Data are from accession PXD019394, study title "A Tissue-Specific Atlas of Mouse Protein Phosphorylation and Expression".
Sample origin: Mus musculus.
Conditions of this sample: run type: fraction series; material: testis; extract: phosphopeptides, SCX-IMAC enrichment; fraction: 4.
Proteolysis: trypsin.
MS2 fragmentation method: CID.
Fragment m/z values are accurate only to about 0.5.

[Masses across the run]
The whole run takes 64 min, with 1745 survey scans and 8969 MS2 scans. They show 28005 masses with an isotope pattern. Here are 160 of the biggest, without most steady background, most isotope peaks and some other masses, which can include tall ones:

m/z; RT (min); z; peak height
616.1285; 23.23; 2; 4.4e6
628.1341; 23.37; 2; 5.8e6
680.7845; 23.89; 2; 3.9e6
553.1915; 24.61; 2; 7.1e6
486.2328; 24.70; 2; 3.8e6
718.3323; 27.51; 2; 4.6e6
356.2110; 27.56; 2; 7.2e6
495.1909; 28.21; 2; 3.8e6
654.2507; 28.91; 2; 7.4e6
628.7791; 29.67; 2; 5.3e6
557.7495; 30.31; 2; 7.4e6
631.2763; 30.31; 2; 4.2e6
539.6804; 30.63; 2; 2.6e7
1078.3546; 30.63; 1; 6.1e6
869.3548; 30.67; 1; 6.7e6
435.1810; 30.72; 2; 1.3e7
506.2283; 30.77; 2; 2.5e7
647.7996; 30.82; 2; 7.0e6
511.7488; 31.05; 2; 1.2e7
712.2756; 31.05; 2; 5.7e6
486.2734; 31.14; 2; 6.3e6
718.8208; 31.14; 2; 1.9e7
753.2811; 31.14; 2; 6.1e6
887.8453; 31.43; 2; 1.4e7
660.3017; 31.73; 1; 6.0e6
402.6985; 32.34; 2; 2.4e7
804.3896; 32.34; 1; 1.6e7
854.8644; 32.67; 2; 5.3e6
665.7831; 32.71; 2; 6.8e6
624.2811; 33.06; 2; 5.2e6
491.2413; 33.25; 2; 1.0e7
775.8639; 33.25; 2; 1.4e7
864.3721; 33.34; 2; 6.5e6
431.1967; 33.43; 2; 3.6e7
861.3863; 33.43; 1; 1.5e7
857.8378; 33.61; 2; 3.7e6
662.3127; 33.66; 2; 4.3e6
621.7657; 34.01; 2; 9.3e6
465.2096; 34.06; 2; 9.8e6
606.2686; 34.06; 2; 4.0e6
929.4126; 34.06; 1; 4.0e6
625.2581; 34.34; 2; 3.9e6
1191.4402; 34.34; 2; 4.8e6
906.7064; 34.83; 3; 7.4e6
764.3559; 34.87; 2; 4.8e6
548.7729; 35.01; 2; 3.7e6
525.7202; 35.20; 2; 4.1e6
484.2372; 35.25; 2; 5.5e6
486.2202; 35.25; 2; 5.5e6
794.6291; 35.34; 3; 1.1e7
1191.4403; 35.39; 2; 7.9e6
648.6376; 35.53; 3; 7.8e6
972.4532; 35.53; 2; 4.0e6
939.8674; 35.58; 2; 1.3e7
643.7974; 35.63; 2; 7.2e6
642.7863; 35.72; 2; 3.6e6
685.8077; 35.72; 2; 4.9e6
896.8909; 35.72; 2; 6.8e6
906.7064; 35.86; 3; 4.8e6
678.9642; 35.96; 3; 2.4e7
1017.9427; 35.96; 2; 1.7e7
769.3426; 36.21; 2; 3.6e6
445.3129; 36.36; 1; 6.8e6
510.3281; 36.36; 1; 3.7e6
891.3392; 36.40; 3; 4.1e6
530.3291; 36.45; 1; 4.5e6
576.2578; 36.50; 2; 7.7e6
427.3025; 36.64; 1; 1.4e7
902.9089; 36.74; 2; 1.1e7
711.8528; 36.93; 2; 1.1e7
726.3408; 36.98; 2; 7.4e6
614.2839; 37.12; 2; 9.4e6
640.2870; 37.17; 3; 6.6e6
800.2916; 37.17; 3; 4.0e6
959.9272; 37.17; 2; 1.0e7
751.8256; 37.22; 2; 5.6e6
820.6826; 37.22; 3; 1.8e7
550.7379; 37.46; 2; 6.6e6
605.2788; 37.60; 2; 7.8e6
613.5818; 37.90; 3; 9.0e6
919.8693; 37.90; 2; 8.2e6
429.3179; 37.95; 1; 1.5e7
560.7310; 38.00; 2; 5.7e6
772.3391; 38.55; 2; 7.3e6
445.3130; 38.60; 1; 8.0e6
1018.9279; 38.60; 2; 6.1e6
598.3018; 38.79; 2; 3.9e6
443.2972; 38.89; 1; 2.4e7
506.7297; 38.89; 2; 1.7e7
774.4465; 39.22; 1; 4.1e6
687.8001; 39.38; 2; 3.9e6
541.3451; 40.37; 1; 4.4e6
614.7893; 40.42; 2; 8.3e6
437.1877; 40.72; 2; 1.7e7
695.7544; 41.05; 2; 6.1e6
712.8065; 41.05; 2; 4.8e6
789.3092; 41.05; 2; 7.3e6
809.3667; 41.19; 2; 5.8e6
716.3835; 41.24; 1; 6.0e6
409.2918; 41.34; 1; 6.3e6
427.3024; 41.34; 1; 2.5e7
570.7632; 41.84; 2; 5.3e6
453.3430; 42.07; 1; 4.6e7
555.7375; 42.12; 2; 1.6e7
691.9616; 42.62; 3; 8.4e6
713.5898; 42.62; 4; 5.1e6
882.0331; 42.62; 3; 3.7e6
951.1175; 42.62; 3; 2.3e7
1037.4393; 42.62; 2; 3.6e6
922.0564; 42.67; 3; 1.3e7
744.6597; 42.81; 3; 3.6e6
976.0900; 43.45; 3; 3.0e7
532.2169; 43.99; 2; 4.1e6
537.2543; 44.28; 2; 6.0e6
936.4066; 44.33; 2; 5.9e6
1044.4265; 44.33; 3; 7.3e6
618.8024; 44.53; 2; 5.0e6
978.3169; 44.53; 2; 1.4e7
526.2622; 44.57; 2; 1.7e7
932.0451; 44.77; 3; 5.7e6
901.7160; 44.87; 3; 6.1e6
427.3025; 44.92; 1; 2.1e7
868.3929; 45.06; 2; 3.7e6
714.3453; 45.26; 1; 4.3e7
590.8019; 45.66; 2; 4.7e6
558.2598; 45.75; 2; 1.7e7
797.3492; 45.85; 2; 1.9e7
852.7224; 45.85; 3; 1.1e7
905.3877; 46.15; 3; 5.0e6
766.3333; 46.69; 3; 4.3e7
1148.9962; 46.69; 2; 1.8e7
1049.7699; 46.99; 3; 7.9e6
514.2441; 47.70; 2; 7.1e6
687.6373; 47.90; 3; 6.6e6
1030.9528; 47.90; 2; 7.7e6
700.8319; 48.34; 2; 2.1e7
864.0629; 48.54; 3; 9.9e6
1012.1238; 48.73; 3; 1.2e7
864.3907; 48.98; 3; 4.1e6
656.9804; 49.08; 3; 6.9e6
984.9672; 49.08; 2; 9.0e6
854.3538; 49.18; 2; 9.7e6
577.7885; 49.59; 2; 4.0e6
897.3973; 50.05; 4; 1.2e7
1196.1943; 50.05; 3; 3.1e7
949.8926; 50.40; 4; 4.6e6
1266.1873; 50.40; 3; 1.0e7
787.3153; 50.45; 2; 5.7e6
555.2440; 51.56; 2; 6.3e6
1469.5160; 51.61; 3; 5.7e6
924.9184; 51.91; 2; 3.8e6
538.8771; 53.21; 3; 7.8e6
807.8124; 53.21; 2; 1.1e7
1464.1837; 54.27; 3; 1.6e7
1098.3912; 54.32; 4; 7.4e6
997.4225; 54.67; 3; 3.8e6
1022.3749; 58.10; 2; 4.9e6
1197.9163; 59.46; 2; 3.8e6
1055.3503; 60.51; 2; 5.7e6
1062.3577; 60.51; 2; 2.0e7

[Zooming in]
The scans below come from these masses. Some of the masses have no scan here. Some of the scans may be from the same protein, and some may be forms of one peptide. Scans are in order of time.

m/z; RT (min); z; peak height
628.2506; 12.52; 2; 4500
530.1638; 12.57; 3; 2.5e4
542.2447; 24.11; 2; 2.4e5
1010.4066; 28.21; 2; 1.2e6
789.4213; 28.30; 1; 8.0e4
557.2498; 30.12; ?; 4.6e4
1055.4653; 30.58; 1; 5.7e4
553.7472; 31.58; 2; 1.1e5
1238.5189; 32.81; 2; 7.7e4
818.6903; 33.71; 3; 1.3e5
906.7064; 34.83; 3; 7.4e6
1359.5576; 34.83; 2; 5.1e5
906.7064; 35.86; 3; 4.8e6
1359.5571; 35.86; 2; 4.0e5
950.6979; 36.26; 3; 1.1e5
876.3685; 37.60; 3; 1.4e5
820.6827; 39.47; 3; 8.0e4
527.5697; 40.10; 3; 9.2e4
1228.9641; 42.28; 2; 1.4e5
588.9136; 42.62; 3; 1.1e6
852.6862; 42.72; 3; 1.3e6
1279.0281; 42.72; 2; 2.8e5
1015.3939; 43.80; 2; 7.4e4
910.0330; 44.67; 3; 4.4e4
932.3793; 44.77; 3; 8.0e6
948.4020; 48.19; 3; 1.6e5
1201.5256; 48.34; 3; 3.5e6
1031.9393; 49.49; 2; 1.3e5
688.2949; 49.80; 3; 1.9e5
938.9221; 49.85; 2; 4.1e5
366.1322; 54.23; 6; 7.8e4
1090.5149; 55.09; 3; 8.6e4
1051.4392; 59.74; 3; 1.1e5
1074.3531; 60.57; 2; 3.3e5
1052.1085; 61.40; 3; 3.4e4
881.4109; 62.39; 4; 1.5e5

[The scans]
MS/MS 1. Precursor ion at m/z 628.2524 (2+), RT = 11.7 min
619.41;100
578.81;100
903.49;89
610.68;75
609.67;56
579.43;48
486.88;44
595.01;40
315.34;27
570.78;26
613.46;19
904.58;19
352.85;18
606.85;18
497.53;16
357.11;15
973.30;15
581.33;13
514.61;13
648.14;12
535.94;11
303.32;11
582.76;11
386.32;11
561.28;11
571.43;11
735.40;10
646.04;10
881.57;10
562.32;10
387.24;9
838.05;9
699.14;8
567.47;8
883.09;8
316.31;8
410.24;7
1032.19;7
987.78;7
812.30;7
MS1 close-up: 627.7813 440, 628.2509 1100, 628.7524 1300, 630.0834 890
Top candidate: GQS[Phospho]PASSEEQR (near certain)
Source protein: DNA-directed RNA polymerase II subunit GRINL1A (Polr2m, Q6P6I6)
Ions assigned:
303.32	y2
486.88	y9-98^2
535.94	y9^2
561.28	y4
578.81	precursor-98^2
619.41	precursor-18^2
648.14	y5
735.40	y6
903.49	y8
904.58	y8 M+1

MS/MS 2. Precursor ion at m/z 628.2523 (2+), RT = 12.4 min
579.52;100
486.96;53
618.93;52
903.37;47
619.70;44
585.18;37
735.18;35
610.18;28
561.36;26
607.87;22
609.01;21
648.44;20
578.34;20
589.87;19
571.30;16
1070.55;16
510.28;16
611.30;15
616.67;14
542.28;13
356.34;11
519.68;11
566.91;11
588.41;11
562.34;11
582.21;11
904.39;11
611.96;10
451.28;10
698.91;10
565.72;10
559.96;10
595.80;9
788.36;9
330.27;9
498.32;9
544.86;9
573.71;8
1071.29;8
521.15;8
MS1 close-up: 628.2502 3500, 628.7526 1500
The same precursor as scan 1. Recurring here: that scan's y4, y5, y6 and y8.
Top candidate: GQS[Phospho]PASSEEQR (near certain)
Source protein: DNA-directed RNA polymerase II subunit GRINL1A (Polr2m, Q6P6I6)
Ions assigned:
486.96	y9-98^2
510.28	b6-98
521.15	b5
561.36	y4
562.34	y4 M+1
579.52	precursor-98^2
618.93	precursor-18^2
648.44	y5
735.18	y6
788.36	y7-18
903.37	y8
904.39	y8 M+1
1070.55	y9

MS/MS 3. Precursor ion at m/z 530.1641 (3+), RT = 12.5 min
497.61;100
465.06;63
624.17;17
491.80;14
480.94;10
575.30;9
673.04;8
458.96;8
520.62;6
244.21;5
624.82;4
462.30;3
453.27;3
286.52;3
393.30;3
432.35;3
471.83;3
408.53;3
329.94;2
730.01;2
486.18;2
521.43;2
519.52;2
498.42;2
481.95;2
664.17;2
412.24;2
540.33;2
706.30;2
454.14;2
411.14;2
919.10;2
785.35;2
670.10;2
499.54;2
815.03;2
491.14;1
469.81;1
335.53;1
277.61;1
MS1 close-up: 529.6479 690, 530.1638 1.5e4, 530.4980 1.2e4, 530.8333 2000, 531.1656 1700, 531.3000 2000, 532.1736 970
Top candidate: GRS[Phospho]EC[Carbamidomethyl]DS[Phospho]S[Phospho]PEPK (likely)
Source protein: Serine/arginine repetitive matrix protein 2 (Srrm2, Q8BTI8), if the peptide is right
Ions assigned:
244.21	y2
286.52	b5-98^2
393.30	b6^2
412.24	b4-98
453.27	y4-17
497.61	precursor-98^3
624.17	b10-98^2
664.17	b10-18^2
673.04	b11-98^2 or b10^2
706.30	y6-98

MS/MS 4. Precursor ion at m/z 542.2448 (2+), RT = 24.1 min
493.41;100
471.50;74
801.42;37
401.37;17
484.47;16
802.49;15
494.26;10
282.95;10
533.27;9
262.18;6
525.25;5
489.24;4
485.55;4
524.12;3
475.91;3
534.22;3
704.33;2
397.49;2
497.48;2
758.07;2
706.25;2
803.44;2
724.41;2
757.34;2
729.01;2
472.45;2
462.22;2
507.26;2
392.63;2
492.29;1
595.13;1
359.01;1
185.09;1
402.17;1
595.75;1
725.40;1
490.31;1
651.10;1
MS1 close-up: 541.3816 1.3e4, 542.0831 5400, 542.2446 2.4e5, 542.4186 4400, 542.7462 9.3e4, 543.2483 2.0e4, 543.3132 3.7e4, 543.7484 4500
Top candidate: TT[Phospho]PSQNISR (likely); T[Phospho]TPSQNISR (long shot)
Positional isomers that this scan does not fully resolve.
Source protein: Synaptonemal complex protein 1 (Sycp1, Q62209)
Ions assigned for the leading candidate:
185.09	b2-98
262.18	y2
282.95	b2
401.37	y7^2
489.24	y4
490.31	y4 M+1
493.41	precursor-98^2
533.27	precursor-18^2
704.33	y6
724.41	b7-98
725.40	b7-98 M+1
801.42	y7
802.49	y7 M+1

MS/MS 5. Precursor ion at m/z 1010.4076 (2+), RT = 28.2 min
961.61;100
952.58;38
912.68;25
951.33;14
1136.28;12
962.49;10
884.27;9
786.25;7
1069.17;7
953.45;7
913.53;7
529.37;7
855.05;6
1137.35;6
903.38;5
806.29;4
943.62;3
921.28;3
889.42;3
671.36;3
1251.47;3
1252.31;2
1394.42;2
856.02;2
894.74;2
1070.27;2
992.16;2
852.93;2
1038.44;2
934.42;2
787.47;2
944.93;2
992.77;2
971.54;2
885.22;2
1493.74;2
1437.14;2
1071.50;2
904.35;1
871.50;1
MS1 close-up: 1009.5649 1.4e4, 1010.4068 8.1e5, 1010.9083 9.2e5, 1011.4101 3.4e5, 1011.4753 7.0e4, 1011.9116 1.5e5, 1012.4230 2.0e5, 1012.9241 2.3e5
Top candidate: SGS[Phospho]SQELDGKPSAS[Phospho]PQER (toss-up); SGSS[Phospho]QELDGKPSAS[Phospho]PQER (long shot); S[Phospho]GSSQELDGKPSAS[Phospho]PQER (long shot); SGS[Phospho]SQELDGKPS[Phospho]ASPQER (long shot)
Positional isomers that this scan does not fully resolve.
Source protein: Serine/arginine repetitive matrix protein 2 (Srrm2, Q8BTI8)
Ions assigned for the leading candidate:
529.37	y4
671.36	b7-98
786.25	b8-98
855.05	y15^2
884.27	b8
885.22	b8 M+1
889.42	y16-98^2
951.33	y8
961.61	precursor-98^2
971.54	b10-98
1038.44	y10-98
1069.17	b10
1070.27	b10 M+1
1136.28	y10
1137.35	y10 M+1
1251.47	y11
1252.31	y11 M+1

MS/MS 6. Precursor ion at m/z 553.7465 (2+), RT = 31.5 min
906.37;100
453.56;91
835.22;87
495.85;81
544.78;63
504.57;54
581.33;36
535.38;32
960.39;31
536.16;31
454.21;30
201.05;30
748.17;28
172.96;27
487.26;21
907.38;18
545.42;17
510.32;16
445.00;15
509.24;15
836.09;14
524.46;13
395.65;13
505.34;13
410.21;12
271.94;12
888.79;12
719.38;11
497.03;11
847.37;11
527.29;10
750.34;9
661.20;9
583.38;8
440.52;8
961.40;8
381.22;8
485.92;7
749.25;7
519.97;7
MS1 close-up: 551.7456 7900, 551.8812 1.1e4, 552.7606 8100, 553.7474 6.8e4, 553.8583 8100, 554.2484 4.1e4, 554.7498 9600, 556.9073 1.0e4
Top candidate: SLASS[Phospho]PSHLQ (very likely)
Source protein: Zinc finger protein basonuclin-1 (Bnc1, O35914)
Ions assigned:
172.96	a2
201.05	b2
271.94	b3
453.56	y8^2
504.57	precursor-98^2
510.32	y9^2
544.78	precursor-18^2
581.33	y5
748.17	y6
835.22	y7
836.09	y7 M+1
847.37	b8
906.37	y8
907.38	y8 M+1
960.39	b9
961.40	b9 M+1

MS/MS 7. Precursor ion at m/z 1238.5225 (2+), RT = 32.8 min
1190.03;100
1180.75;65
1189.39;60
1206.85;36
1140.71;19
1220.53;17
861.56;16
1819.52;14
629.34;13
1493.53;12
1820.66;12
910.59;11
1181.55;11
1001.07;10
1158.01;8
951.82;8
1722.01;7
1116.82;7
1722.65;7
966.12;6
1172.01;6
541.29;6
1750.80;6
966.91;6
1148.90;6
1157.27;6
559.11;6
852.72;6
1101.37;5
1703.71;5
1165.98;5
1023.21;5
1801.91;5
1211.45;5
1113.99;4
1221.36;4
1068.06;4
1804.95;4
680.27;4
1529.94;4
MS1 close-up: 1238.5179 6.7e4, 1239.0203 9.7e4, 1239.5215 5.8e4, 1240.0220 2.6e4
Top candidate: SM[Oxidation]LQT[Phospho]PPDQNLSGSKS[Phospho]PC[Carbamidomethyl]PQK (toss-up); SM[Oxidation]LQT[Phospho]PPDQNLSGS[Phospho]KSPC[Carbamidomethyl]PQK (long shot); SM[Oxidation]LQT[Phospho]PPDQNLS[Phospho]GSKSPC[Carbamidomethyl]PQK (long shot); S[Phospho]M[Oxidation]LQTPPDQNLSGSKS[Phospho]PC[Carbamidomethyl]PQK (long shot)
Positional isomers that this scan does not fully resolve.
Source protein: Serine/arginine repetitive matrix protein 2 (Srrm2, Q8BTI8)
Ions assigned for the leading candidate:
559.11	b5-98
629.34	y5
852.72	y15-18^2
861.56	y16-98^2 or y15^2
910.59	y16^2
951.82	y17-98^2
966.12	b8
1001.07	y17^2
1101.37	b19^2
1189.39	precursor-98^2
1493.53	y13-17
1722.65	y15
1819.52	y16
1820.66	y16 M+1

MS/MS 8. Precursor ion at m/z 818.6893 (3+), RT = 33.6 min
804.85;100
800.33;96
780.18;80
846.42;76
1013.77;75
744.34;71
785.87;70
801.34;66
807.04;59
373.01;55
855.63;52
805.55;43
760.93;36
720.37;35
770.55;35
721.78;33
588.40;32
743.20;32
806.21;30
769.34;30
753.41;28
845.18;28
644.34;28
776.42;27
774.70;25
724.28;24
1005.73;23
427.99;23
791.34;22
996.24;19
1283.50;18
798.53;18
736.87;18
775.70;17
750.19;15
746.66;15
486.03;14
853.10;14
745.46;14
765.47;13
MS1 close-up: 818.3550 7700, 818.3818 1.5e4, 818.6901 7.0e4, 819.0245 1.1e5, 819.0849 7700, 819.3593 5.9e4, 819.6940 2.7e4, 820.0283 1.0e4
Top candidate: QGGGQPSSFS[Phospho]PGQSQVTPQDQEK (likely); QGGGQPSSFSPGQS[Phospho]QVTPQDQEK (long shot)
Positional isomers that this scan does not fully resolve.
Source protein: Cleavage stimulation factor subunit 2 tau variant (Cstf2t, Q8C7E9), if the peptide is right
Ions assigned for the leading candidate:
373.01	y6^2
427.99	b5
644.34	y11^2
721.78	y13^2
744.34	y6
745.46	y6 M+1
785.87	precursor-98^3
804.85	y14^2
805.55	b16^2
807.04	b17-98^2
845.18	y7
846.42	b9
855.63	b18-98^2 or b17^2
996.24	b10-17
1013.77	y18^2

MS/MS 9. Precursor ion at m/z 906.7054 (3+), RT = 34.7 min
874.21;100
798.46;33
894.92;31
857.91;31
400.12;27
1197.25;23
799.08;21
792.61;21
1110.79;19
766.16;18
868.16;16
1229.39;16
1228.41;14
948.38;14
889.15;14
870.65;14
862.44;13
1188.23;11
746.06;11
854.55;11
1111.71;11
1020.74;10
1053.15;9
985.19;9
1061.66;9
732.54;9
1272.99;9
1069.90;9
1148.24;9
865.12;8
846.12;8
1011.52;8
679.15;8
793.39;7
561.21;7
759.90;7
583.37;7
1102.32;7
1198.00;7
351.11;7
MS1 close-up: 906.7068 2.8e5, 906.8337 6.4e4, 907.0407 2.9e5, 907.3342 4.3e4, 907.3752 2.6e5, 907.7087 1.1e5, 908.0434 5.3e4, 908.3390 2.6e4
Top candidate: SGT[Phospho]PPRPGSVTNMQADEC[Carbamidomethyl]TAT[Phospho]PQR (long shot); S[Phospho]GTPPRPGSVTNMQADEC[Carbamidomethyl]TAT[Phospho]PQR (long shot); SGT[Phospho]PPRPGSVTNMQADEC[Carbamidomethyl]T[Phospho]ATPQR (long shot); SGTPPRPGS[Phospho]VTNMQADEC[Carbamidomethyl]TAT[Phospho]PQR (long shot)
Positional isomers that this scan does not fully resolve.
Source protein: Serine/arginine repetitive matrix protein 2 (Srrm2, Q8BTI8), if the peptide is right
Ions assigned for the leading candidate:
400.12	y3
679.15	y11^2
732.54	b15-98^2 or b8-98
746.06	b14^2
766.16	y20^3
798.46	y21^3
854.55	b17-98^2
874.21	precursor-98^3
985.19	b19-98^2
1020.74	b20-98^2
1069.90	b20^2
1148.24	y21-98^2 or y20^2
1188.23	y21-18^2
1197.25	y21^2
1228.41	y10
1272.99	b23^2

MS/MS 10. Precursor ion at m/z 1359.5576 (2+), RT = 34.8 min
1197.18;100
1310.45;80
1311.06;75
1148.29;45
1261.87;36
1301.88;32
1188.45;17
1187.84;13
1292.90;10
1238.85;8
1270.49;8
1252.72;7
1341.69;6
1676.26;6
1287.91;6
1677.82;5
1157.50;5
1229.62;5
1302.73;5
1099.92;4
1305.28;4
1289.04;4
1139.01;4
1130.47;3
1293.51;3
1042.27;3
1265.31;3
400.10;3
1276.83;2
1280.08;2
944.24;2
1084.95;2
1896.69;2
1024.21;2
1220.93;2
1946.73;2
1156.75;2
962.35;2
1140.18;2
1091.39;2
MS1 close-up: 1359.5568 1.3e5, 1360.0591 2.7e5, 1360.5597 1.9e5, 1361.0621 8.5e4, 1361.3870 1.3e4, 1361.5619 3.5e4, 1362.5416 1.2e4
Top candidate: SGT[Phospho]PPRPGSVTNMQADEC[Carbamidomethyl]TAT[Phospho]PQR (long shot); SGTPPRPGS[Phospho]VTNMQADEC[Carbamidomethyl]TAT[Phospho]PQR (long shot); SGTPPRPGSVT[Phospho]NMQADEC[Carbamidomethyl]TAT[Phospho]PQR (long shot); SGT[Phospho]PPRPGSVTNMQADEC[Carbamidomethyl]T[Phospho]ATPQR (long shot)
Positional isomers that this scan does not fully resolve.
Source protein: Serine/arginine repetitive matrix protein 2 (Srrm2, Q8BTI8), if the peptide is right
Ions assigned for the leading candidate:
400.10	y3
944.24	y8-98
1042.27	y8
1130.47	y10-98
1148.29	y21-98^2 or y20^2
1157.50	y9
1187.84	y21-18^2
1197.18	y21^2
1238.85	y22-98^2
1287.91	y22^2
1310.45	precursor-98^2

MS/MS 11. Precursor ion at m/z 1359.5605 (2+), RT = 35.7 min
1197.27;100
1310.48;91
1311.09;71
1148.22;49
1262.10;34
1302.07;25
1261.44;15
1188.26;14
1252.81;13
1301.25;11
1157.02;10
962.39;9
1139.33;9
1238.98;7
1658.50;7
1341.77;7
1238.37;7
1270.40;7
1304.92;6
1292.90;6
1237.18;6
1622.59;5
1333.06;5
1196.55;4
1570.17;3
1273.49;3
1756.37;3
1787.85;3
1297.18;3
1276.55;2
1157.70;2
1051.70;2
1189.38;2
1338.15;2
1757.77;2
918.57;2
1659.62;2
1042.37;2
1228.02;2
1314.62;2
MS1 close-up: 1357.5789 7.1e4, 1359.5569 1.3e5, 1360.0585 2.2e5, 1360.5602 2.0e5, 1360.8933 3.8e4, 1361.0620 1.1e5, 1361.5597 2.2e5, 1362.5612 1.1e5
Top candidate: S[Phospho]GT[Phospho]PPRPGSVTNMQADEC[Carbamidomethyl]TATPQR (toss-up); SGTPPRPGS[Phospho]VT[Phospho]NMQADEC[Carbamidomethyl]TATPQR (long shot); SGT[Phospho]PPRPGS[Phospho]VTNMQADEC[Carbamidomethyl]TATPQR (long shot); SGT[Phospho]PPRPGSVT[Phospho]NMQADEC[Carbamidomethyl]TATPQR (long shot)
Positional isomers that this scan does not fully resolve.
Source protein: Serine/arginine repetitive matrix protein 2 (Srrm2, Q8BTI8), if the peptide is right
Ions assigned for the leading candidate:
962.39	y8
1148.22	y10
1157.02	y21^2
1197.27	b11
1238.37	y22-18^2
1276.55	y11
1310.48	precursor-98^2
1622.59	y14
1658.50	b16-98
1659.62	b16-98 M+1
1756.37	b16

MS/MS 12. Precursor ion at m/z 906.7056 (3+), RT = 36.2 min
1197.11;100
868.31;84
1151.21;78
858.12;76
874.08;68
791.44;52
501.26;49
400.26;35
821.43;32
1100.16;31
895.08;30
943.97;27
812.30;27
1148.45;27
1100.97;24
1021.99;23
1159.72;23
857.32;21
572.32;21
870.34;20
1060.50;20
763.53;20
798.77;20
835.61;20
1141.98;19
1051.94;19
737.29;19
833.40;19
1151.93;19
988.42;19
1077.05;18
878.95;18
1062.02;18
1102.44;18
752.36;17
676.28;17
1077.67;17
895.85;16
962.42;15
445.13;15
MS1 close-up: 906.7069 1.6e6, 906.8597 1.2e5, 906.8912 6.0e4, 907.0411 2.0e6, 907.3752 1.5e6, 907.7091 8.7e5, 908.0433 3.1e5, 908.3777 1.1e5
Top candidate: SGT[Phospho]PPRPGS[Phospho]VTNMQADEC[Carbamidomethyl]TATPQR (toss-up); SGT[Phospho]PPRPGSVT[Phospho]NMQADEC[Carbamidomethyl]TATPQR (long shot); S[Phospho]GTPPRPGS[Phospho]VTNMQADEC[Carbamidomethyl]TATPQR (long shot); S[Phospho]GT[Phospho]PPRPGSVTNMQADEC[Carbamidomethyl]TATPQR (long shot)
Positional isomers that this scan does not fully resolve.
Source protein: Serine/arginine repetitive matrix protein 2 (Srrm2, Q8BTI8)
Ions assigned for the leading candidate:
400.26	y3
501.26	y4
572.32	y5
676.28	b6
737.29	b14-98^2
752.36	y13-18^2
821.43	b15^2
833.40	y7
874.08	precursor-98^3
878.95	b16^2
962.42	y8
1021.99	y18^2
1060.50	b20-98^2 or y9-17
1100.16	y19^2
1148.45	y10
1159.72	b22-98^2 or b21^2
1197.11	y21^2

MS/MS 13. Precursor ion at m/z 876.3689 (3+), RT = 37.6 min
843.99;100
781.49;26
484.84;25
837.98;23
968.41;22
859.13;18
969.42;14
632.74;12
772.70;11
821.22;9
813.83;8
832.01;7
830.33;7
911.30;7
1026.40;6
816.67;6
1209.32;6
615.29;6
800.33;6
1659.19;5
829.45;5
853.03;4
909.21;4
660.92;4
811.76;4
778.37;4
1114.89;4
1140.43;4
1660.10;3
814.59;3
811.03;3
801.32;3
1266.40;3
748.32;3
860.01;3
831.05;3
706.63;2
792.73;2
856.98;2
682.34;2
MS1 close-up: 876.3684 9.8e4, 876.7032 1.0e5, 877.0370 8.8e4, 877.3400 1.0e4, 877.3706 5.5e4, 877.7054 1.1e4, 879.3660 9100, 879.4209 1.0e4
Top candidate: DDERS[Phospho]EVDGGS[Phospho]GPPTPGPTTTLGPK (very likely)
Source protein: Snf2-related CREBBP activator protein (Srcap, A0A087WQ44)
Ions assigned:
484.84	y10^2
632.74	y13^2
660.92	y14^2
682.34	b13-98^2
772.70	y16^2
781.49	b15-98^2
821.22	b15-18^2
837.98	y24^3
843.99	precursor-98^3
859.13	y18^2
911.30	b7
968.41	y10
969.42	y10 M+1
1026.40	b8
1114.89	b22-98^2
1140.43	b10
1209.32	b11-98
1266.40	b12-98

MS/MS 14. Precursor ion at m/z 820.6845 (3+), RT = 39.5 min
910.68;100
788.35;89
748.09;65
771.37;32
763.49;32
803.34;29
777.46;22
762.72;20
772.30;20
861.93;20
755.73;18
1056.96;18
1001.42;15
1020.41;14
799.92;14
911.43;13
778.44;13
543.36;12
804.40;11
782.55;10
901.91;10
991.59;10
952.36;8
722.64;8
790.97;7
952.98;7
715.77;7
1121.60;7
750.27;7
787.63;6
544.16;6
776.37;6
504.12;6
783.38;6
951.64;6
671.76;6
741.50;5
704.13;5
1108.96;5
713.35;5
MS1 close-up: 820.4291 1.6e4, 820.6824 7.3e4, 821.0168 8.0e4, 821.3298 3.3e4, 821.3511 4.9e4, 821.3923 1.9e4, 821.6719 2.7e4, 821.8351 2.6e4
Top candidate: SMLQT[Phospho]PPDQNLSGSKS[Phospho]PC[Carbamidomethyl]PQK (toss-up); S[Phospho]MLQTPPDQNLSGSKS[Phospho]PC[Carbamidomethyl]PQK (long shot); SMLQT[Phospho]PPDQNLSGS[Phospho]KSPC[Carbamidomethyl]PQK (long shot)
Positional isomers that this scan does not fully resolve.
Source protein: Serine/arginine repetitive matrix protein 2 (Srrm2, Q8BTI8), if the peptide is right
Ions assigned for the leading candidate:
543.36	b5-98
748.09	y19^3
755.73	y13^2
788.35	precursor-98^3
861.93	y15^2
910.68	y16^2
1108.96	b20-98^2
1121.60	y19^2

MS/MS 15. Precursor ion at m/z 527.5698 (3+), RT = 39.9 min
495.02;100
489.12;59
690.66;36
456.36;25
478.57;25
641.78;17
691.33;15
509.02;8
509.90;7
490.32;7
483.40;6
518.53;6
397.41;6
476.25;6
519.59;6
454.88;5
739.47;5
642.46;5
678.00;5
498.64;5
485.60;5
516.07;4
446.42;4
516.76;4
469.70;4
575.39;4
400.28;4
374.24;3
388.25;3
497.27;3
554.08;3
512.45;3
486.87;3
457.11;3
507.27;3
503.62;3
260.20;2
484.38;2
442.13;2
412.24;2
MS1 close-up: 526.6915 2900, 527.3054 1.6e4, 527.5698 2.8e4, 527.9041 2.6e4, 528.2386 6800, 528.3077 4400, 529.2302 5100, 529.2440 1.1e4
Top candidate: TVS[Phospho]RSS[Phospho]LDVSELK (toss-up); TVSRS[Phospho]S[Phospho]LDVSELK (long shot); TVS[Phospho]RS[Phospho]SLDVSELK (long shot)
Positional isomers that this scan does not fully resolve.
Source protein: RNA-binding protein 44 (Rbm44, Q3V089), if the peptide is right
Ions assigned for the leading candidate:
260.20	y2
397.41	b7-98^2
454.88	b8-98^2
476.25	y4
495.02	precursor-98^3
575.39	y5
641.78	y11-98^2
690.66	y11^2

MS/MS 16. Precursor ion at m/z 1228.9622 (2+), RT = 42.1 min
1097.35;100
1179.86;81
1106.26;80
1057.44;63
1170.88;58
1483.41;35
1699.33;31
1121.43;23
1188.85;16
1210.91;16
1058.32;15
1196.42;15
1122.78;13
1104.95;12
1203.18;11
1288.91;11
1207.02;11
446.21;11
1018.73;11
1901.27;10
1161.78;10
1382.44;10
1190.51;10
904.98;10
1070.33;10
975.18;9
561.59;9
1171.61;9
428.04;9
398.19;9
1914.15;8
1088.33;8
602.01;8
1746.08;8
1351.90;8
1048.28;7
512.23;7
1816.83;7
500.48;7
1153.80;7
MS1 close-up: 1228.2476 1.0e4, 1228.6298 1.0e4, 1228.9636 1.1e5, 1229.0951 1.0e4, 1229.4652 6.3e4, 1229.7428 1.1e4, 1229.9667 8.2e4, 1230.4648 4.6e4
Top candidate: NMPNVSDSETYNSDFDDSS[Phospho]PR (likely); NMPNVSDSETYNSDFDDS[Phospho]SPR (long shot); NMPNVSDSETYNS[Phospho]DFDDSSPR (long shot)
Positional isomers that this scan does not fully resolve.
Source protein: Deoxynucleotidyltransferase terminal-interacting protein 2 (Dnttip2, Q8R2M2)
Ions assigned for the leading candidate:
428.04	y4-98
1088.33	y9-17
1097.35	y19-18^2
1104.95	y9
1106.26	y19^2
1121.43	y10-98
1122.78	y20-98^2
1171.61	y20^2
1179.86	precursor-98^2
1382.44	y11
1483.41	y12
1699.33	y14
1901.27	y16

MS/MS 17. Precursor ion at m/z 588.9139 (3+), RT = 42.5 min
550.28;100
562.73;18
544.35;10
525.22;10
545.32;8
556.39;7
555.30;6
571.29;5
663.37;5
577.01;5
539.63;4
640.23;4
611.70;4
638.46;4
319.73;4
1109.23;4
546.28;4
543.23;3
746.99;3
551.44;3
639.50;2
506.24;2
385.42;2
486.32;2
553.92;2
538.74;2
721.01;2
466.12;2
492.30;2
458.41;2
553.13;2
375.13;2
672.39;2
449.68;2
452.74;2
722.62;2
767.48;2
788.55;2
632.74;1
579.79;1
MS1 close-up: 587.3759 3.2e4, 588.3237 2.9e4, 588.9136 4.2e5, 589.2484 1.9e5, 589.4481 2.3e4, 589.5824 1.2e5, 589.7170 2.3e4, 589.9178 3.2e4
Top candidate: S[Phospho]SS[Phospho]PDSKMELGTPLR (toss-up); SS[Phospho]S[Phospho]PDSKMELGTPLR (long shot); SSS[Phospho]PDS[Phospho]KMELGTPLR (long shot); S[Phospho]S[Phospho]SPDSKMELGTPLR (long shot)
Positional isomers that this scan does not fully resolve.
Source protein: Serine/arginine repetitive matrix protein 2 (Srrm2, Q8BTI8)
Ions assigned for the leading candidate:
385.42	y3
486.32	y4
506.24	b9-98^2
525.22	y5-18
543.23	y5
555.30	b9^2
562.73	b10-98^2
611.70	b10^2
638.46	y6-18
640.23	b11^2
663.37	y12-18^2
1109.23	b9

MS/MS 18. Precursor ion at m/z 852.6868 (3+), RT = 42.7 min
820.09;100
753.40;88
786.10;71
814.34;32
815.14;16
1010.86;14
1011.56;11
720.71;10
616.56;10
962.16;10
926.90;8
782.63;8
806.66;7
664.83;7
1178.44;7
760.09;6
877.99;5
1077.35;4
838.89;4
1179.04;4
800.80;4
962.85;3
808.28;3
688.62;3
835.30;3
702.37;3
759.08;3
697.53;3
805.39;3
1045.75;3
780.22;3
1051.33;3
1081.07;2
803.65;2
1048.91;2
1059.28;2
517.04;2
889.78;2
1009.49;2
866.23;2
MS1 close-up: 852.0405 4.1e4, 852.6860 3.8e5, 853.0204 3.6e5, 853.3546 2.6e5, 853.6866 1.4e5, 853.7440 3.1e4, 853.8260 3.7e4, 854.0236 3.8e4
Top candidate: ISPAS[Phospho]PAGS[Phospho]PNADFAAHEESLGDR (likely); IS[Phospho]PASPAGS[Phospho]PNADFAAHEESLGDR (long shot)
Positional isomers that this scan does not fully resolve.
Source protein: Endosome-associated-trafficking regulator 1 (Entr1, A2AIW0)
Ions assigned for the leading candidate:
616.56	y11^2
759.08	b16-98^2
786.10	y22^3
805.39	y7
820.09	precursor-98^3
877.99	y17-98^2
926.90	y17^2
962.16	y19-98^2 or y18^2
1010.86	y19^2
1048.91	b20^2
1081.07	y21-98^2
1178.44	y22^2

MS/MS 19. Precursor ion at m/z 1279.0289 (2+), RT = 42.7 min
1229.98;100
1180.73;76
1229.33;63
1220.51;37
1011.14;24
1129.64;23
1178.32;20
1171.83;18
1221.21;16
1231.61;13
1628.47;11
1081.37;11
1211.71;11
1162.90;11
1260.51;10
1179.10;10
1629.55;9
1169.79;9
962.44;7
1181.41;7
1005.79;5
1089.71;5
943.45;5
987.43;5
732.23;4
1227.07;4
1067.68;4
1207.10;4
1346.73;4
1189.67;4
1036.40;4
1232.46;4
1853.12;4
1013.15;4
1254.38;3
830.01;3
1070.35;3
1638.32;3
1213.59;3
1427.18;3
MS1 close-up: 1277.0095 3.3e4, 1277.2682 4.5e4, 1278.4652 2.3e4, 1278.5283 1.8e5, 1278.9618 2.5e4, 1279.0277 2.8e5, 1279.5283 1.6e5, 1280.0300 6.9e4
Top candidate: ISPAS[Phospho]PAGS[Phospho]PNADFAAHEESLGDR at M+1 (likely); IS[Phospho]PASPAGS[Phospho]PNADFAAHEESLGDR at M+1 (long shot)
Positional isomers that this scan does not fully resolve.
Source protein: Endosome-associated-trafficking regulator 1 (Entr1, A2AIW0)
Ions assigned for the leading candidate:
1011.14	y19^2
1081.37	y21-98^2
1129.64	y22-98^2
1178.32	y22^2
1213.59	y11-18
1229.98	precursor-98^2
1231.61	y11
1232.46	y11 M+1
1346.73	y12
1628.47	y15
1629.55	y15 M+1

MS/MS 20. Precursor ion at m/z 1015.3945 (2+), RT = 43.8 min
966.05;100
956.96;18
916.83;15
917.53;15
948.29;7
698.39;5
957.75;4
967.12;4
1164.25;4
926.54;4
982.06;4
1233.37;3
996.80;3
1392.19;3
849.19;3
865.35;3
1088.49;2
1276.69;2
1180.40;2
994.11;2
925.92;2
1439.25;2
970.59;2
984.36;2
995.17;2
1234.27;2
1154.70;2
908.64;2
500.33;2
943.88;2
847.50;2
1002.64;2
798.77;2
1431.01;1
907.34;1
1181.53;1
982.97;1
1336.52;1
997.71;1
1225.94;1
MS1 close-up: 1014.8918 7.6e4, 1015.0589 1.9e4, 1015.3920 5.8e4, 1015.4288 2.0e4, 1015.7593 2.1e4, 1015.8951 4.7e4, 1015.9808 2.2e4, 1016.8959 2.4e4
Top candidate: MS[Phospho]C[Carbamidomethyl]FSRPSMS[Phospho]PTPLDR at M+1 (toss-up); MSC[Carbamidomethyl]FS[Phospho]RPSMS[Phospho]PTPLDR at M+1 (long shot)
Positional isomers that this scan does not fully resolve.
Source protein: Serine/arginine repetitive matrix protein 2 (Srrm2, Q8BTI8), if the peptide is right
Ions assigned for the leading candidate:
698.39	y6
849.19	b6
865.35	y7
966.05	precursor-98^2
1164.25	b9
1180.40	y10
1181.53	y10 M+1
1233.37	b10-98
1234.27	b10-98 M+1

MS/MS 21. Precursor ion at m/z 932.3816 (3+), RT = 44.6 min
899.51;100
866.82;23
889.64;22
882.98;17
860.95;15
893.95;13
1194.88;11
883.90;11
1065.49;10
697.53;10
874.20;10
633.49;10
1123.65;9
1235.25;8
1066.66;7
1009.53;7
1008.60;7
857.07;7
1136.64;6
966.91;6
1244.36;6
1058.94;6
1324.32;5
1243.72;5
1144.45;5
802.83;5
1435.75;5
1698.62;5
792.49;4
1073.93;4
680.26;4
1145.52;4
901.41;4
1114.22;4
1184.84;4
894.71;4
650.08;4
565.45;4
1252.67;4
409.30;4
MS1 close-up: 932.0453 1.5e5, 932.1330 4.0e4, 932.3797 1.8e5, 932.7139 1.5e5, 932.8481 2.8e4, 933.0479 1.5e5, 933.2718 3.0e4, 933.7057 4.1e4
Top candidate: not identified

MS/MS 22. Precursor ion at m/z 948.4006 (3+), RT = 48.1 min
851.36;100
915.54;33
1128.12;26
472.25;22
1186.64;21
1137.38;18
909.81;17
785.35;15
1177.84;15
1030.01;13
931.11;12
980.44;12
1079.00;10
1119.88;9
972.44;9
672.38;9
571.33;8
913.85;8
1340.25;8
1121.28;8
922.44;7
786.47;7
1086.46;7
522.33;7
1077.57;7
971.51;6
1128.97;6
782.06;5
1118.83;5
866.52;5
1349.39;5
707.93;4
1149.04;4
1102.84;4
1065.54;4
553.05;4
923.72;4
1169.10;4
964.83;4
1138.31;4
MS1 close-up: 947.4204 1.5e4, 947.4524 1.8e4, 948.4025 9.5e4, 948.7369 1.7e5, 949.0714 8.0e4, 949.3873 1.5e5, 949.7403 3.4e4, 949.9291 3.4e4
Top candidate: AEALS[Phospho]SLHGDDQDS[Phospho]EDEVLTVPEVK (long shot); AEALS[Phospho]S[Phospho]LHGDDQDSEDEVLTVPEVK (long shot); AEALSS[Phospho]LHGDDQDS[Phospho]EDEVLTVPEVK (long shot)
Positional isomers that this scan does not fully resolve.
Source protein: Cation-independent mannose-6-phosphate receptor (Igf2r, Q07113)
Ions assigned for the leading candidate:
472.25	y4
571.33	y5
672.38	y6
785.35	y7 or y14-98^2
866.52	y8-18
980.44	b17^2
1030.01	b18^2
1077.57	b19-18^2
1086.46	b19^2
1102.84	y19^2
1128.12	b20-18^2
1177.84	b21-18^2 or b21-17^2
1186.64	b21^2
1340.25	b24-18^2

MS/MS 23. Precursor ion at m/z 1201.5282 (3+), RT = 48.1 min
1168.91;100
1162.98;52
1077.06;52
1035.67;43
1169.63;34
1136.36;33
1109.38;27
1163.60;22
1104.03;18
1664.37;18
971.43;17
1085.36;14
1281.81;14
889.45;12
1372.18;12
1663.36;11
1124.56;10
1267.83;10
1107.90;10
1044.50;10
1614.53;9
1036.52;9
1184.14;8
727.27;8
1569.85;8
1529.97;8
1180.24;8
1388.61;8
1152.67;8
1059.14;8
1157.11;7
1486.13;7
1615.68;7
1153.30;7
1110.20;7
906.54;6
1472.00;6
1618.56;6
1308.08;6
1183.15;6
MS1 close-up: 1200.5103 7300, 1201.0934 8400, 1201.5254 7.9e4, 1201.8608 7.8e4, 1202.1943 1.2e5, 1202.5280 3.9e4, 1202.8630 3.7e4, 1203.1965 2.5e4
Top candidate: EM[Oxidation]PGSNIES[Phospho]S[Phospho]PEVEERPAVLSALDQSQSQPSK (toss-up); EM[Oxidation]PGS[Phospho]NIESS[Phospho]PEVEERPAVLSALDQSQSQPSK (long shot)
Positional isomers that this scan does not fully resolve.
Source protein: Serine/arginine repetitive matrix protein 2 (Srrm2, Q8BTI8)
Ions assigned for the leading candidate:
727.27	b7-18
889.45	y8
906.54	y17^2
971.43	y18^2
1035.67	y19^2
1059.14	b19-98^2
1077.06	y30-98^3 or y29^3
1085.36	y20^2
1107.90	b19^2
1168.91	precursor-98^3
1281.81	y23^2
1388.61	y13
1486.13	y26^2

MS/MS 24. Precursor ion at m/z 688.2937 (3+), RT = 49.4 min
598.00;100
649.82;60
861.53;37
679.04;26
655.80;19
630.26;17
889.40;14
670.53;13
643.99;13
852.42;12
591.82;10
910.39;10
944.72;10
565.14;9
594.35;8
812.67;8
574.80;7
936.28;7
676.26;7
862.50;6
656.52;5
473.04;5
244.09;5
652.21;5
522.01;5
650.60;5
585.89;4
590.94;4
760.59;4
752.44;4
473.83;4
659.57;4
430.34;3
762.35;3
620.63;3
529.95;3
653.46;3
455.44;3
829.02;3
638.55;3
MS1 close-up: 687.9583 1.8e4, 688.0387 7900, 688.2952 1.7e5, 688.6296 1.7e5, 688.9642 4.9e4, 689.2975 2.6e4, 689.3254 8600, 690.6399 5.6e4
Top candidate: SSS[Phospho]PTS[Phospho]PTRLEAQMWPK (likely); S[Phospho]SSPTS[Phospho]PTRLEAQMWPK (long shot); SS[Phospho]SPTS[Phospho]PTRLEAQMWPK (long shot)
Positional isomers that this scan does not fully resolve.
Source protein: Uncharacterized protein C19orf44 homolog (Q922C1)
Ions assigned for the leading candidate:
430.34	y3
598.00	y15-98^3
630.26	y10^2 or y15^3
652.21	b11^2
655.80	precursor-98^3
679.04	y11^2 or b12-18^2
762.35	y12^2
852.42	y14-18^2
861.53	y14^2 or b15-98^2
889.40	y7
910.39	b15^2 or b16-98^2
944.72	y15^2

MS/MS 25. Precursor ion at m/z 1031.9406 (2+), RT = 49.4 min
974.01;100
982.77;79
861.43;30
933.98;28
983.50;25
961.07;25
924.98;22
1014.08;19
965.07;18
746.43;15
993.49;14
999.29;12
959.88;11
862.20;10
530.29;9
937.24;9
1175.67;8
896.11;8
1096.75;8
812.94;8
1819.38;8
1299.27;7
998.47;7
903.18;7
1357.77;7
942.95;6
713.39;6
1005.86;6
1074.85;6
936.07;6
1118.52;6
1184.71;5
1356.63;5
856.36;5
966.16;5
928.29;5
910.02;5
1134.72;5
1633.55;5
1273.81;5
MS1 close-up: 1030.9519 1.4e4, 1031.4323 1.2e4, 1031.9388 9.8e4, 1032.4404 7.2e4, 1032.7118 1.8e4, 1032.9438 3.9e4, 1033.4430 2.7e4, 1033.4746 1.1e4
Top candidate: SSS[Phospho]PTS[Phospho]PTRLEAQMWPK (toss-up); S[Phospho]SSPTS[Phospho]PTRLEAQMWPK (long shot); SS[Phospho]SPTS[Phospho]PTRLEAQMWPK (long shot)
Positional isomers that this scan does not fully resolve.
Source protein: Uncharacterized protein C19orf44 homolog (Q922C1)
Ions assigned for the leading candidate:
713.39	y12-98^2
861.43	y14^2 or b15-98^2
896.11	y15-98^2
910.02	b16-98^2
936.07	y15-18^2
982.77	precursor-98^2
1633.55	b14

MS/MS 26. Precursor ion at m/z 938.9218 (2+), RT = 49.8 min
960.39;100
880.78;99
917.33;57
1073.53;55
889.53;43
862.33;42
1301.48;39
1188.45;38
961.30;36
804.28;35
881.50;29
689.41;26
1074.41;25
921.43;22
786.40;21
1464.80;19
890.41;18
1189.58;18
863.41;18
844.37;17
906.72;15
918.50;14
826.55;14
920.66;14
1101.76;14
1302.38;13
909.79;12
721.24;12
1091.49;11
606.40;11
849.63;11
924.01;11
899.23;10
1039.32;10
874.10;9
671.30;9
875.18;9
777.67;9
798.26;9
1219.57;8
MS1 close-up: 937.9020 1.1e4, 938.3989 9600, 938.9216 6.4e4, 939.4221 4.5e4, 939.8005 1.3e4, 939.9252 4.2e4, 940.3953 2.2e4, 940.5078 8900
Top candidate: TPVDYIDLPYSSS[Phospho]PSR (toss-up); TPVDYIDLPYSS[Phospho]SPSR (long shot); TPVDYIDLPYS[Phospho]SSPSR (long shot); TPVDYIDLPYSSSPS[Phospho]R (long shot)
Positional isomers that this scan does not fully resolve.
Source protein: Isoform 2 of Sorbin and SH3 domain-containing protein 1 (Sorbs1, Q62417-2) (or a close relative)
Ions assigned for the leading candidate:
671.30	b6-18
689.41	b6
786.40	b7-18
804.28	b7
862.33	y8-98
889.53	precursor-98^2
917.33	b8
918.50	b8 M+1
960.39	y8
961.30	y8 M+1
1073.53	y9
1074.41	y9 M+1
1188.45	y10
1189.58	y10 M+1
1301.48	y11
1302.38	y11 M+1
1464.80	y12

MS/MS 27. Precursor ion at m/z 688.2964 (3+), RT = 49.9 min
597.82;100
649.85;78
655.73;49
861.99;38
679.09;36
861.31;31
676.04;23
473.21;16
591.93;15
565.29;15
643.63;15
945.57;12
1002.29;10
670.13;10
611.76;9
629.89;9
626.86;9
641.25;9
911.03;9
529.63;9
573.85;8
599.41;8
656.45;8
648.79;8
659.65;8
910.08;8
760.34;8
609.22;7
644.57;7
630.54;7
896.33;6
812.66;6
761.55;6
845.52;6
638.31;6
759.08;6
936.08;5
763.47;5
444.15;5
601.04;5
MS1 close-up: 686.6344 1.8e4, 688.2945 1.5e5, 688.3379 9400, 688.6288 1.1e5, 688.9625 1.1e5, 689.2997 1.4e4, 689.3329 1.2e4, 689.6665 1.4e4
Top candidate: SSS[Phospho]PTS[Phospho]PTRLEAQMWPK (long shot); S[Phospho]SSPTS[Phospho]PTRLEAQMWPK (long shot); SS[Phospho]SPTS[Phospho]PTRLEAQMWPK (long shot); S[Phospho]SS[Phospho]PTSPTRLEAQMWPK (long shot)
Positional isomers that this scan does not fully resolve.
Source protein: Uncharacterized protein C19orf44 homolog (Q922C1), if the peptide is right
Ions assigned for the leading candidate:
444.15	b8-18^2
597.82	y15-98^3
609.22	b6-98
655.73	precursor-98^3
679.09	y11^2
760.34	y6
861.31	y14^2 or b15-98^2
910.08	b16-98^2
936.08	y15-18^2

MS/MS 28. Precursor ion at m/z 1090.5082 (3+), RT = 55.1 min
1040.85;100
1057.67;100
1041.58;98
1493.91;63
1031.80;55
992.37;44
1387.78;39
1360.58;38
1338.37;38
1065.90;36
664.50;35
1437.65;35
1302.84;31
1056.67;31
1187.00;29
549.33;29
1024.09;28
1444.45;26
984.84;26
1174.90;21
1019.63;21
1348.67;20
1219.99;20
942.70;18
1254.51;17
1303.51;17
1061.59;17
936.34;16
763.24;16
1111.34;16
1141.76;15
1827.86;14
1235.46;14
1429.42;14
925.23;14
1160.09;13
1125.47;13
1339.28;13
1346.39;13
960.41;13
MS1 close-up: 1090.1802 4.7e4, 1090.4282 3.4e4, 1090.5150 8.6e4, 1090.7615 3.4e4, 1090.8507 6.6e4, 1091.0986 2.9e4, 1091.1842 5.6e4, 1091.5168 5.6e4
Top candidate: unidentified

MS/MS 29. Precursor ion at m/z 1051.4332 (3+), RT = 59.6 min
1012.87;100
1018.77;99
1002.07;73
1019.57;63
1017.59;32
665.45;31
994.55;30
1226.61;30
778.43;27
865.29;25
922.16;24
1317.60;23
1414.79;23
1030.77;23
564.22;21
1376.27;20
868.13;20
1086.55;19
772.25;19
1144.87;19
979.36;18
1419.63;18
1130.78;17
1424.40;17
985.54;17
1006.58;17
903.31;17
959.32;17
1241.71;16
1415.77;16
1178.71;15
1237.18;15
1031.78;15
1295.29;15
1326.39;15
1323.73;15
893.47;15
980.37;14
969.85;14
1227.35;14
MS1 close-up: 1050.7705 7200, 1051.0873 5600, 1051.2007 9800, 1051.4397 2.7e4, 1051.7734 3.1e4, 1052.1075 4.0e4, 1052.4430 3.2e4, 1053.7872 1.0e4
Top candidate: VS[Phospho]ESVADDSSSRDSFTQS[Phospho]LESLTSGLC[Carbamidomethyl]K (long shot); VSES[Phospho]VADDSSSRDSFTQS[Phospho]LESLTSGLC[Carbamidomethyl]K (long shot); VS[Phospho]ESVADDSSSRDS[Phospho]FTQSLESLTSGLC[Carbamidomethyl]K (long shot); VS[Phospho]ESVADDSS[Phospho]SRDSFTQSLESLTSGLC[Carbamidomethyl]K (long shot)
Positional isomers that this scan does not fully resolve.
Source protein: Lysine-specific demethylase 3B (Kdm3b, Q6ZPY7), if the peptide is right
Ions assigned for the leading candidate:
564.22	y5
665.45	y6
778.43	y7
865.29	y8 or b8-18
959.32	b10-98
994.55	y9
1018.77	precursor-98^3
1086.55	y20-98^2
1144.87	b20^2
1237.18	y23-98^2
1241.71	y22-18^2
1295.29	b23^2
1317.60	b13-98
1414.79	b26-18^2

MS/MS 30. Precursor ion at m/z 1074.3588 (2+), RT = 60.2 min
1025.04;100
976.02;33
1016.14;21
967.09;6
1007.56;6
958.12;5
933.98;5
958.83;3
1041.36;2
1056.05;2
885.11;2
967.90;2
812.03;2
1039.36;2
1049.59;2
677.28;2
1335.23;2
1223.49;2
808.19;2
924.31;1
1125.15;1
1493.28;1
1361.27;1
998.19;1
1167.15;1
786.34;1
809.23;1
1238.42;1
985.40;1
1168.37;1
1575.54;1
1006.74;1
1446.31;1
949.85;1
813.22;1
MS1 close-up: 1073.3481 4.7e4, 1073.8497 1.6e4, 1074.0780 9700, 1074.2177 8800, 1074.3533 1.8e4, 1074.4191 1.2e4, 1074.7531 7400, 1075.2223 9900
Top candidate: none found

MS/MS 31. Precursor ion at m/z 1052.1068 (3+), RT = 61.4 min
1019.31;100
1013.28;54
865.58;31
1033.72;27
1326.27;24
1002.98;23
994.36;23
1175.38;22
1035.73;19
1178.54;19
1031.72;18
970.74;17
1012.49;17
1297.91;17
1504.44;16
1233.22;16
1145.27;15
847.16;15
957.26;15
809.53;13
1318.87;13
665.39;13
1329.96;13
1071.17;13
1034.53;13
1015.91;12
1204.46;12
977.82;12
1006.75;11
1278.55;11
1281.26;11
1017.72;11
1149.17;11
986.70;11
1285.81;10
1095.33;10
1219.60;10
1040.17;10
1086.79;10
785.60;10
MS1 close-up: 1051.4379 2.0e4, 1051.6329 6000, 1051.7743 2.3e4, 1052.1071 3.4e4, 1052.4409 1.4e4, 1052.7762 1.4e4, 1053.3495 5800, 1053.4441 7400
Top candidate: VSESVADDSSSRDS[Phospho]FTQS[Phospho]LESLTSGLC[Carbamidomethyl]K at M+2 (long shot); VSESVADDS[Phospho]SSRDSFTQS[Phospho]LESLTSGLC[Carbamidomethyl]K at M+2 (long shot); VSESVADDSS[Phospho]SRDSFTQS[Phospho]LESLTSGLC[Carbamidomethyl]K at M+2 (long shot); VSESVADDSSS[Phospho]RDSFTQS[Phospho]LESLTSGLC[Carbamidomethyl]K at M+2 (long shot)
Positional isomers that this scan does not fully resolve.
Source protein: Lysine-specific demethylase 3B (Kdm3b, Q6ZPY7), if the peptide is right
Ions assigned for the leading candidate:
665.39	y6
865.58	y8
994.36	y9
1071.17	b19-18^2
1233.22	y21^2
1326.27	y23^2

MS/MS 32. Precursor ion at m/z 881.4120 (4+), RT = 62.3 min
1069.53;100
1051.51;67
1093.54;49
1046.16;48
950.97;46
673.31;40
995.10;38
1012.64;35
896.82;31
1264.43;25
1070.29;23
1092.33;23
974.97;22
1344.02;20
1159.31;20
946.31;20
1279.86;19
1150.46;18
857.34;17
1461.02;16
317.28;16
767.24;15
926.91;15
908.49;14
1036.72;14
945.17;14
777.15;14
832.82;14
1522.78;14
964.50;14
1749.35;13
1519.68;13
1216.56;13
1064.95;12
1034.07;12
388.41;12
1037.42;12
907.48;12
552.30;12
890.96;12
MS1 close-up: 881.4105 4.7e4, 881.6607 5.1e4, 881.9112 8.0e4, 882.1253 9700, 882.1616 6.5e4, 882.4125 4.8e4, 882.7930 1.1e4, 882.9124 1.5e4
Top candidate: APDPEGLARPVS[Phospho]PDS[Phospho]PEIISELQQYADVAAAR (very likely)
Source protein: Helicase ARIP4 (Rad54l2, Q99NG0)
Ions assigned:
317.28	y3
388.41	y4
552.30	b11^2
673.31	y7
857.34	precursor-98^4
907.48	b9
946.31	b18-98^2 or y9-18
964.50	y9
995.10	b18^2
1046.16	b20-98^2
1051.51	b19^2
1092.33	y10
1150.46	b21-18^2
1159.31	b21^2
1279.86	b23^2
1344.02	b24^2
1461.02	b26^2
1519.68	b28-98^2
1522.78	y28-98^2

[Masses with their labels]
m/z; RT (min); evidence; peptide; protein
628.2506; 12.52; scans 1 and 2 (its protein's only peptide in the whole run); GQS[Phospho]PASSEEQR; Polr2m (rests on one peptide)
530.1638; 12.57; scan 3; GRS[Phospho]EC[Carbamidomethyl]DS[Phospho]S[Phospho]PEPK (uncertain); Srrm2, if the peptide is right
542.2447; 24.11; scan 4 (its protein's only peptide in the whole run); TT[Phospho]PSQNISR (site uncertain); Sycp1 (rests on one peptide)
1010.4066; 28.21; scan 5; SGS[Phospho]SQELDGKPSAS[Phospho]PQER (site uncertain); Srrm2
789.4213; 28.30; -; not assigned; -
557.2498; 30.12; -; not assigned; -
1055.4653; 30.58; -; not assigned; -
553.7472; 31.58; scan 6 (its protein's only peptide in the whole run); SLASS[Phospho]PSHLQ; Bnc1 (rests on one peptide)
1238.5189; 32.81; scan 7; SM[Oxidation]LQT[Phospho]PPDQNLSGSKS[Phospho]PC[Carbamidomethyl]PQK (site uncertain); Srrm2
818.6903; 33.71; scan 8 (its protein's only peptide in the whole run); QGGGQPSSFS[Phospho]PGQSQVTPQDQEK (uncertain); Cstf2t, if the peptide is right (rests on one peptide)
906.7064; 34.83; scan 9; SGT[Phospho]PPRPGSVTNMQADEC[Carbamidomethyl]TAT[Phospho]PQR (only a guess); Srrm2, if the peptide is right
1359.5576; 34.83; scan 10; SGT[Phospho]PPRPGSVTNMQADEC[Carbamidomethyl]TAT[Phospho]PQR (only a guess); Srrm2, if the peptide is right
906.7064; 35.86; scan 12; SGT[Phospho]PPRPGS[Phospho]VTNMQADEC[Carbamidomethyl]TATPQR (site uncertain); Srrm2
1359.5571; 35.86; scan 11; S[Phospho]GT[Phospho]PPRPGSVTNMQADEC[Carbamidomethyl]TATPQR (only a guess); Srrm2, if the peptide is right
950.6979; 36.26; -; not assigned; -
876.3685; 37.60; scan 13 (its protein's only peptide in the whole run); DDERS[Phospho]EVDGGS[Phospho]GPPTPGPTTTLGPK; Srcap (rests on one peptide)
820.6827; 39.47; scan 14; SMLQT[Phospho]PPDQNLSGSKS[Phospho]PC[Carbamidomethyl]PQK (uncertain); Srrm2, if the peptide is right
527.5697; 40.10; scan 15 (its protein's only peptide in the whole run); TVS[Phospho]RSS[Phospho]LDVSELK (only a guess); Rbm44, if the peptide is right (rests on one peptide)
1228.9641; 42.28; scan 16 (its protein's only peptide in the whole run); NMPNVSDSETYNSDFDDSS[Phospho]PR (site uncertain); Dnttip2 (rests on one peptide)
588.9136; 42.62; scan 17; S[Phospho]SS[Phospho]PDSKMELGTPLR (site uncertain); Srrm2
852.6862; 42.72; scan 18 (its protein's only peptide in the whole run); ISPAS[Phospho]PAGS[Phospho]PNADFAAHEESLGDR (site uncertain); Entr1 (rests on one peptide)
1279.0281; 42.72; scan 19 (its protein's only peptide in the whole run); ISPAS[Phospho]PAGS[Phospho]PNADFAAHEESLGDR at M+1 (site uncertain); Entr1 (rests on one peptide)
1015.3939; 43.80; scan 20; MS[Phospho]C[Carbamidomethyl]FSRPSMS[Phospho]PTPLDR at M+1 (uncertain); Srrm2, if the peptide is right
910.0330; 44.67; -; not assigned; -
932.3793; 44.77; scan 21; not assigned; -
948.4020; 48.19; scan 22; AEALS[Phospho]SLHGDDQDS[Phospho]EDEVLTVPEVK (site uncertain); Igf2r
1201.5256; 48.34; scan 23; EM[Oxidation]PGSNIES[Phospho]S[Phospho]PEVEERPAVLSALDQSQSQPSK (site uncertain); Srrm2
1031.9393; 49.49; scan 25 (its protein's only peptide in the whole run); SSS[Phospho]PTS[Phospho]PTRLEAQMWPK (site uncertain); Uncharacterized protein C19orf44 homolog (Q922C1) (rests on one peptide)
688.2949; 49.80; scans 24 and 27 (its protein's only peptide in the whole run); SSS[Phospho]PTS[Phospho]PTRLEAQMWPK (site uncertain); Uncharacterized protein C19orf44 homolog (Q922C1) (rests on one peptide)
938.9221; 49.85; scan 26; TPVDYIDLPYSSS[Phospho]PSR (site uncertain); Sorbs1 (or a close relative)
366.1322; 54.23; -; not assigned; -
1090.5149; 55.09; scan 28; not assigned; -
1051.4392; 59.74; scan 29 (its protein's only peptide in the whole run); VS[Phospho]ESVADDSSSRDSFTQS[Phospho]LESLTSGLC[Carbamidomethyl]K (only a guess); Kdm3b, if the peptide is right (rests on one peptide)
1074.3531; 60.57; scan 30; not assigned; -
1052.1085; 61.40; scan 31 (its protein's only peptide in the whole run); VSESVADDSSSRDS[Phospho]FTQS[Phospho]LESLTSGLC[Carbamidomethyl]K at M+2 (only a guess); Kdm3b, if the peptide is right (rests on one peptide)
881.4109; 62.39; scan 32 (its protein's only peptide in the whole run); APDPEGLARPVS[Phospho]PDS[Phospho]PEIISELQQYADVAAAR; Rad54l2 (rests on one peptide)

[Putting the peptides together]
- Scans 5, 7, 12, 17 and 23: 5 peptides of Serine/arginine repetitive matrix protein 2 (Srrm2, Q8BTI8). These scans cover residues 821-844, 944-958, 969-989, 1221-1252 and 1495-1512 of its 2703 residues. Scans 3, 9, 10, 11, 14 and 20 may belong here too.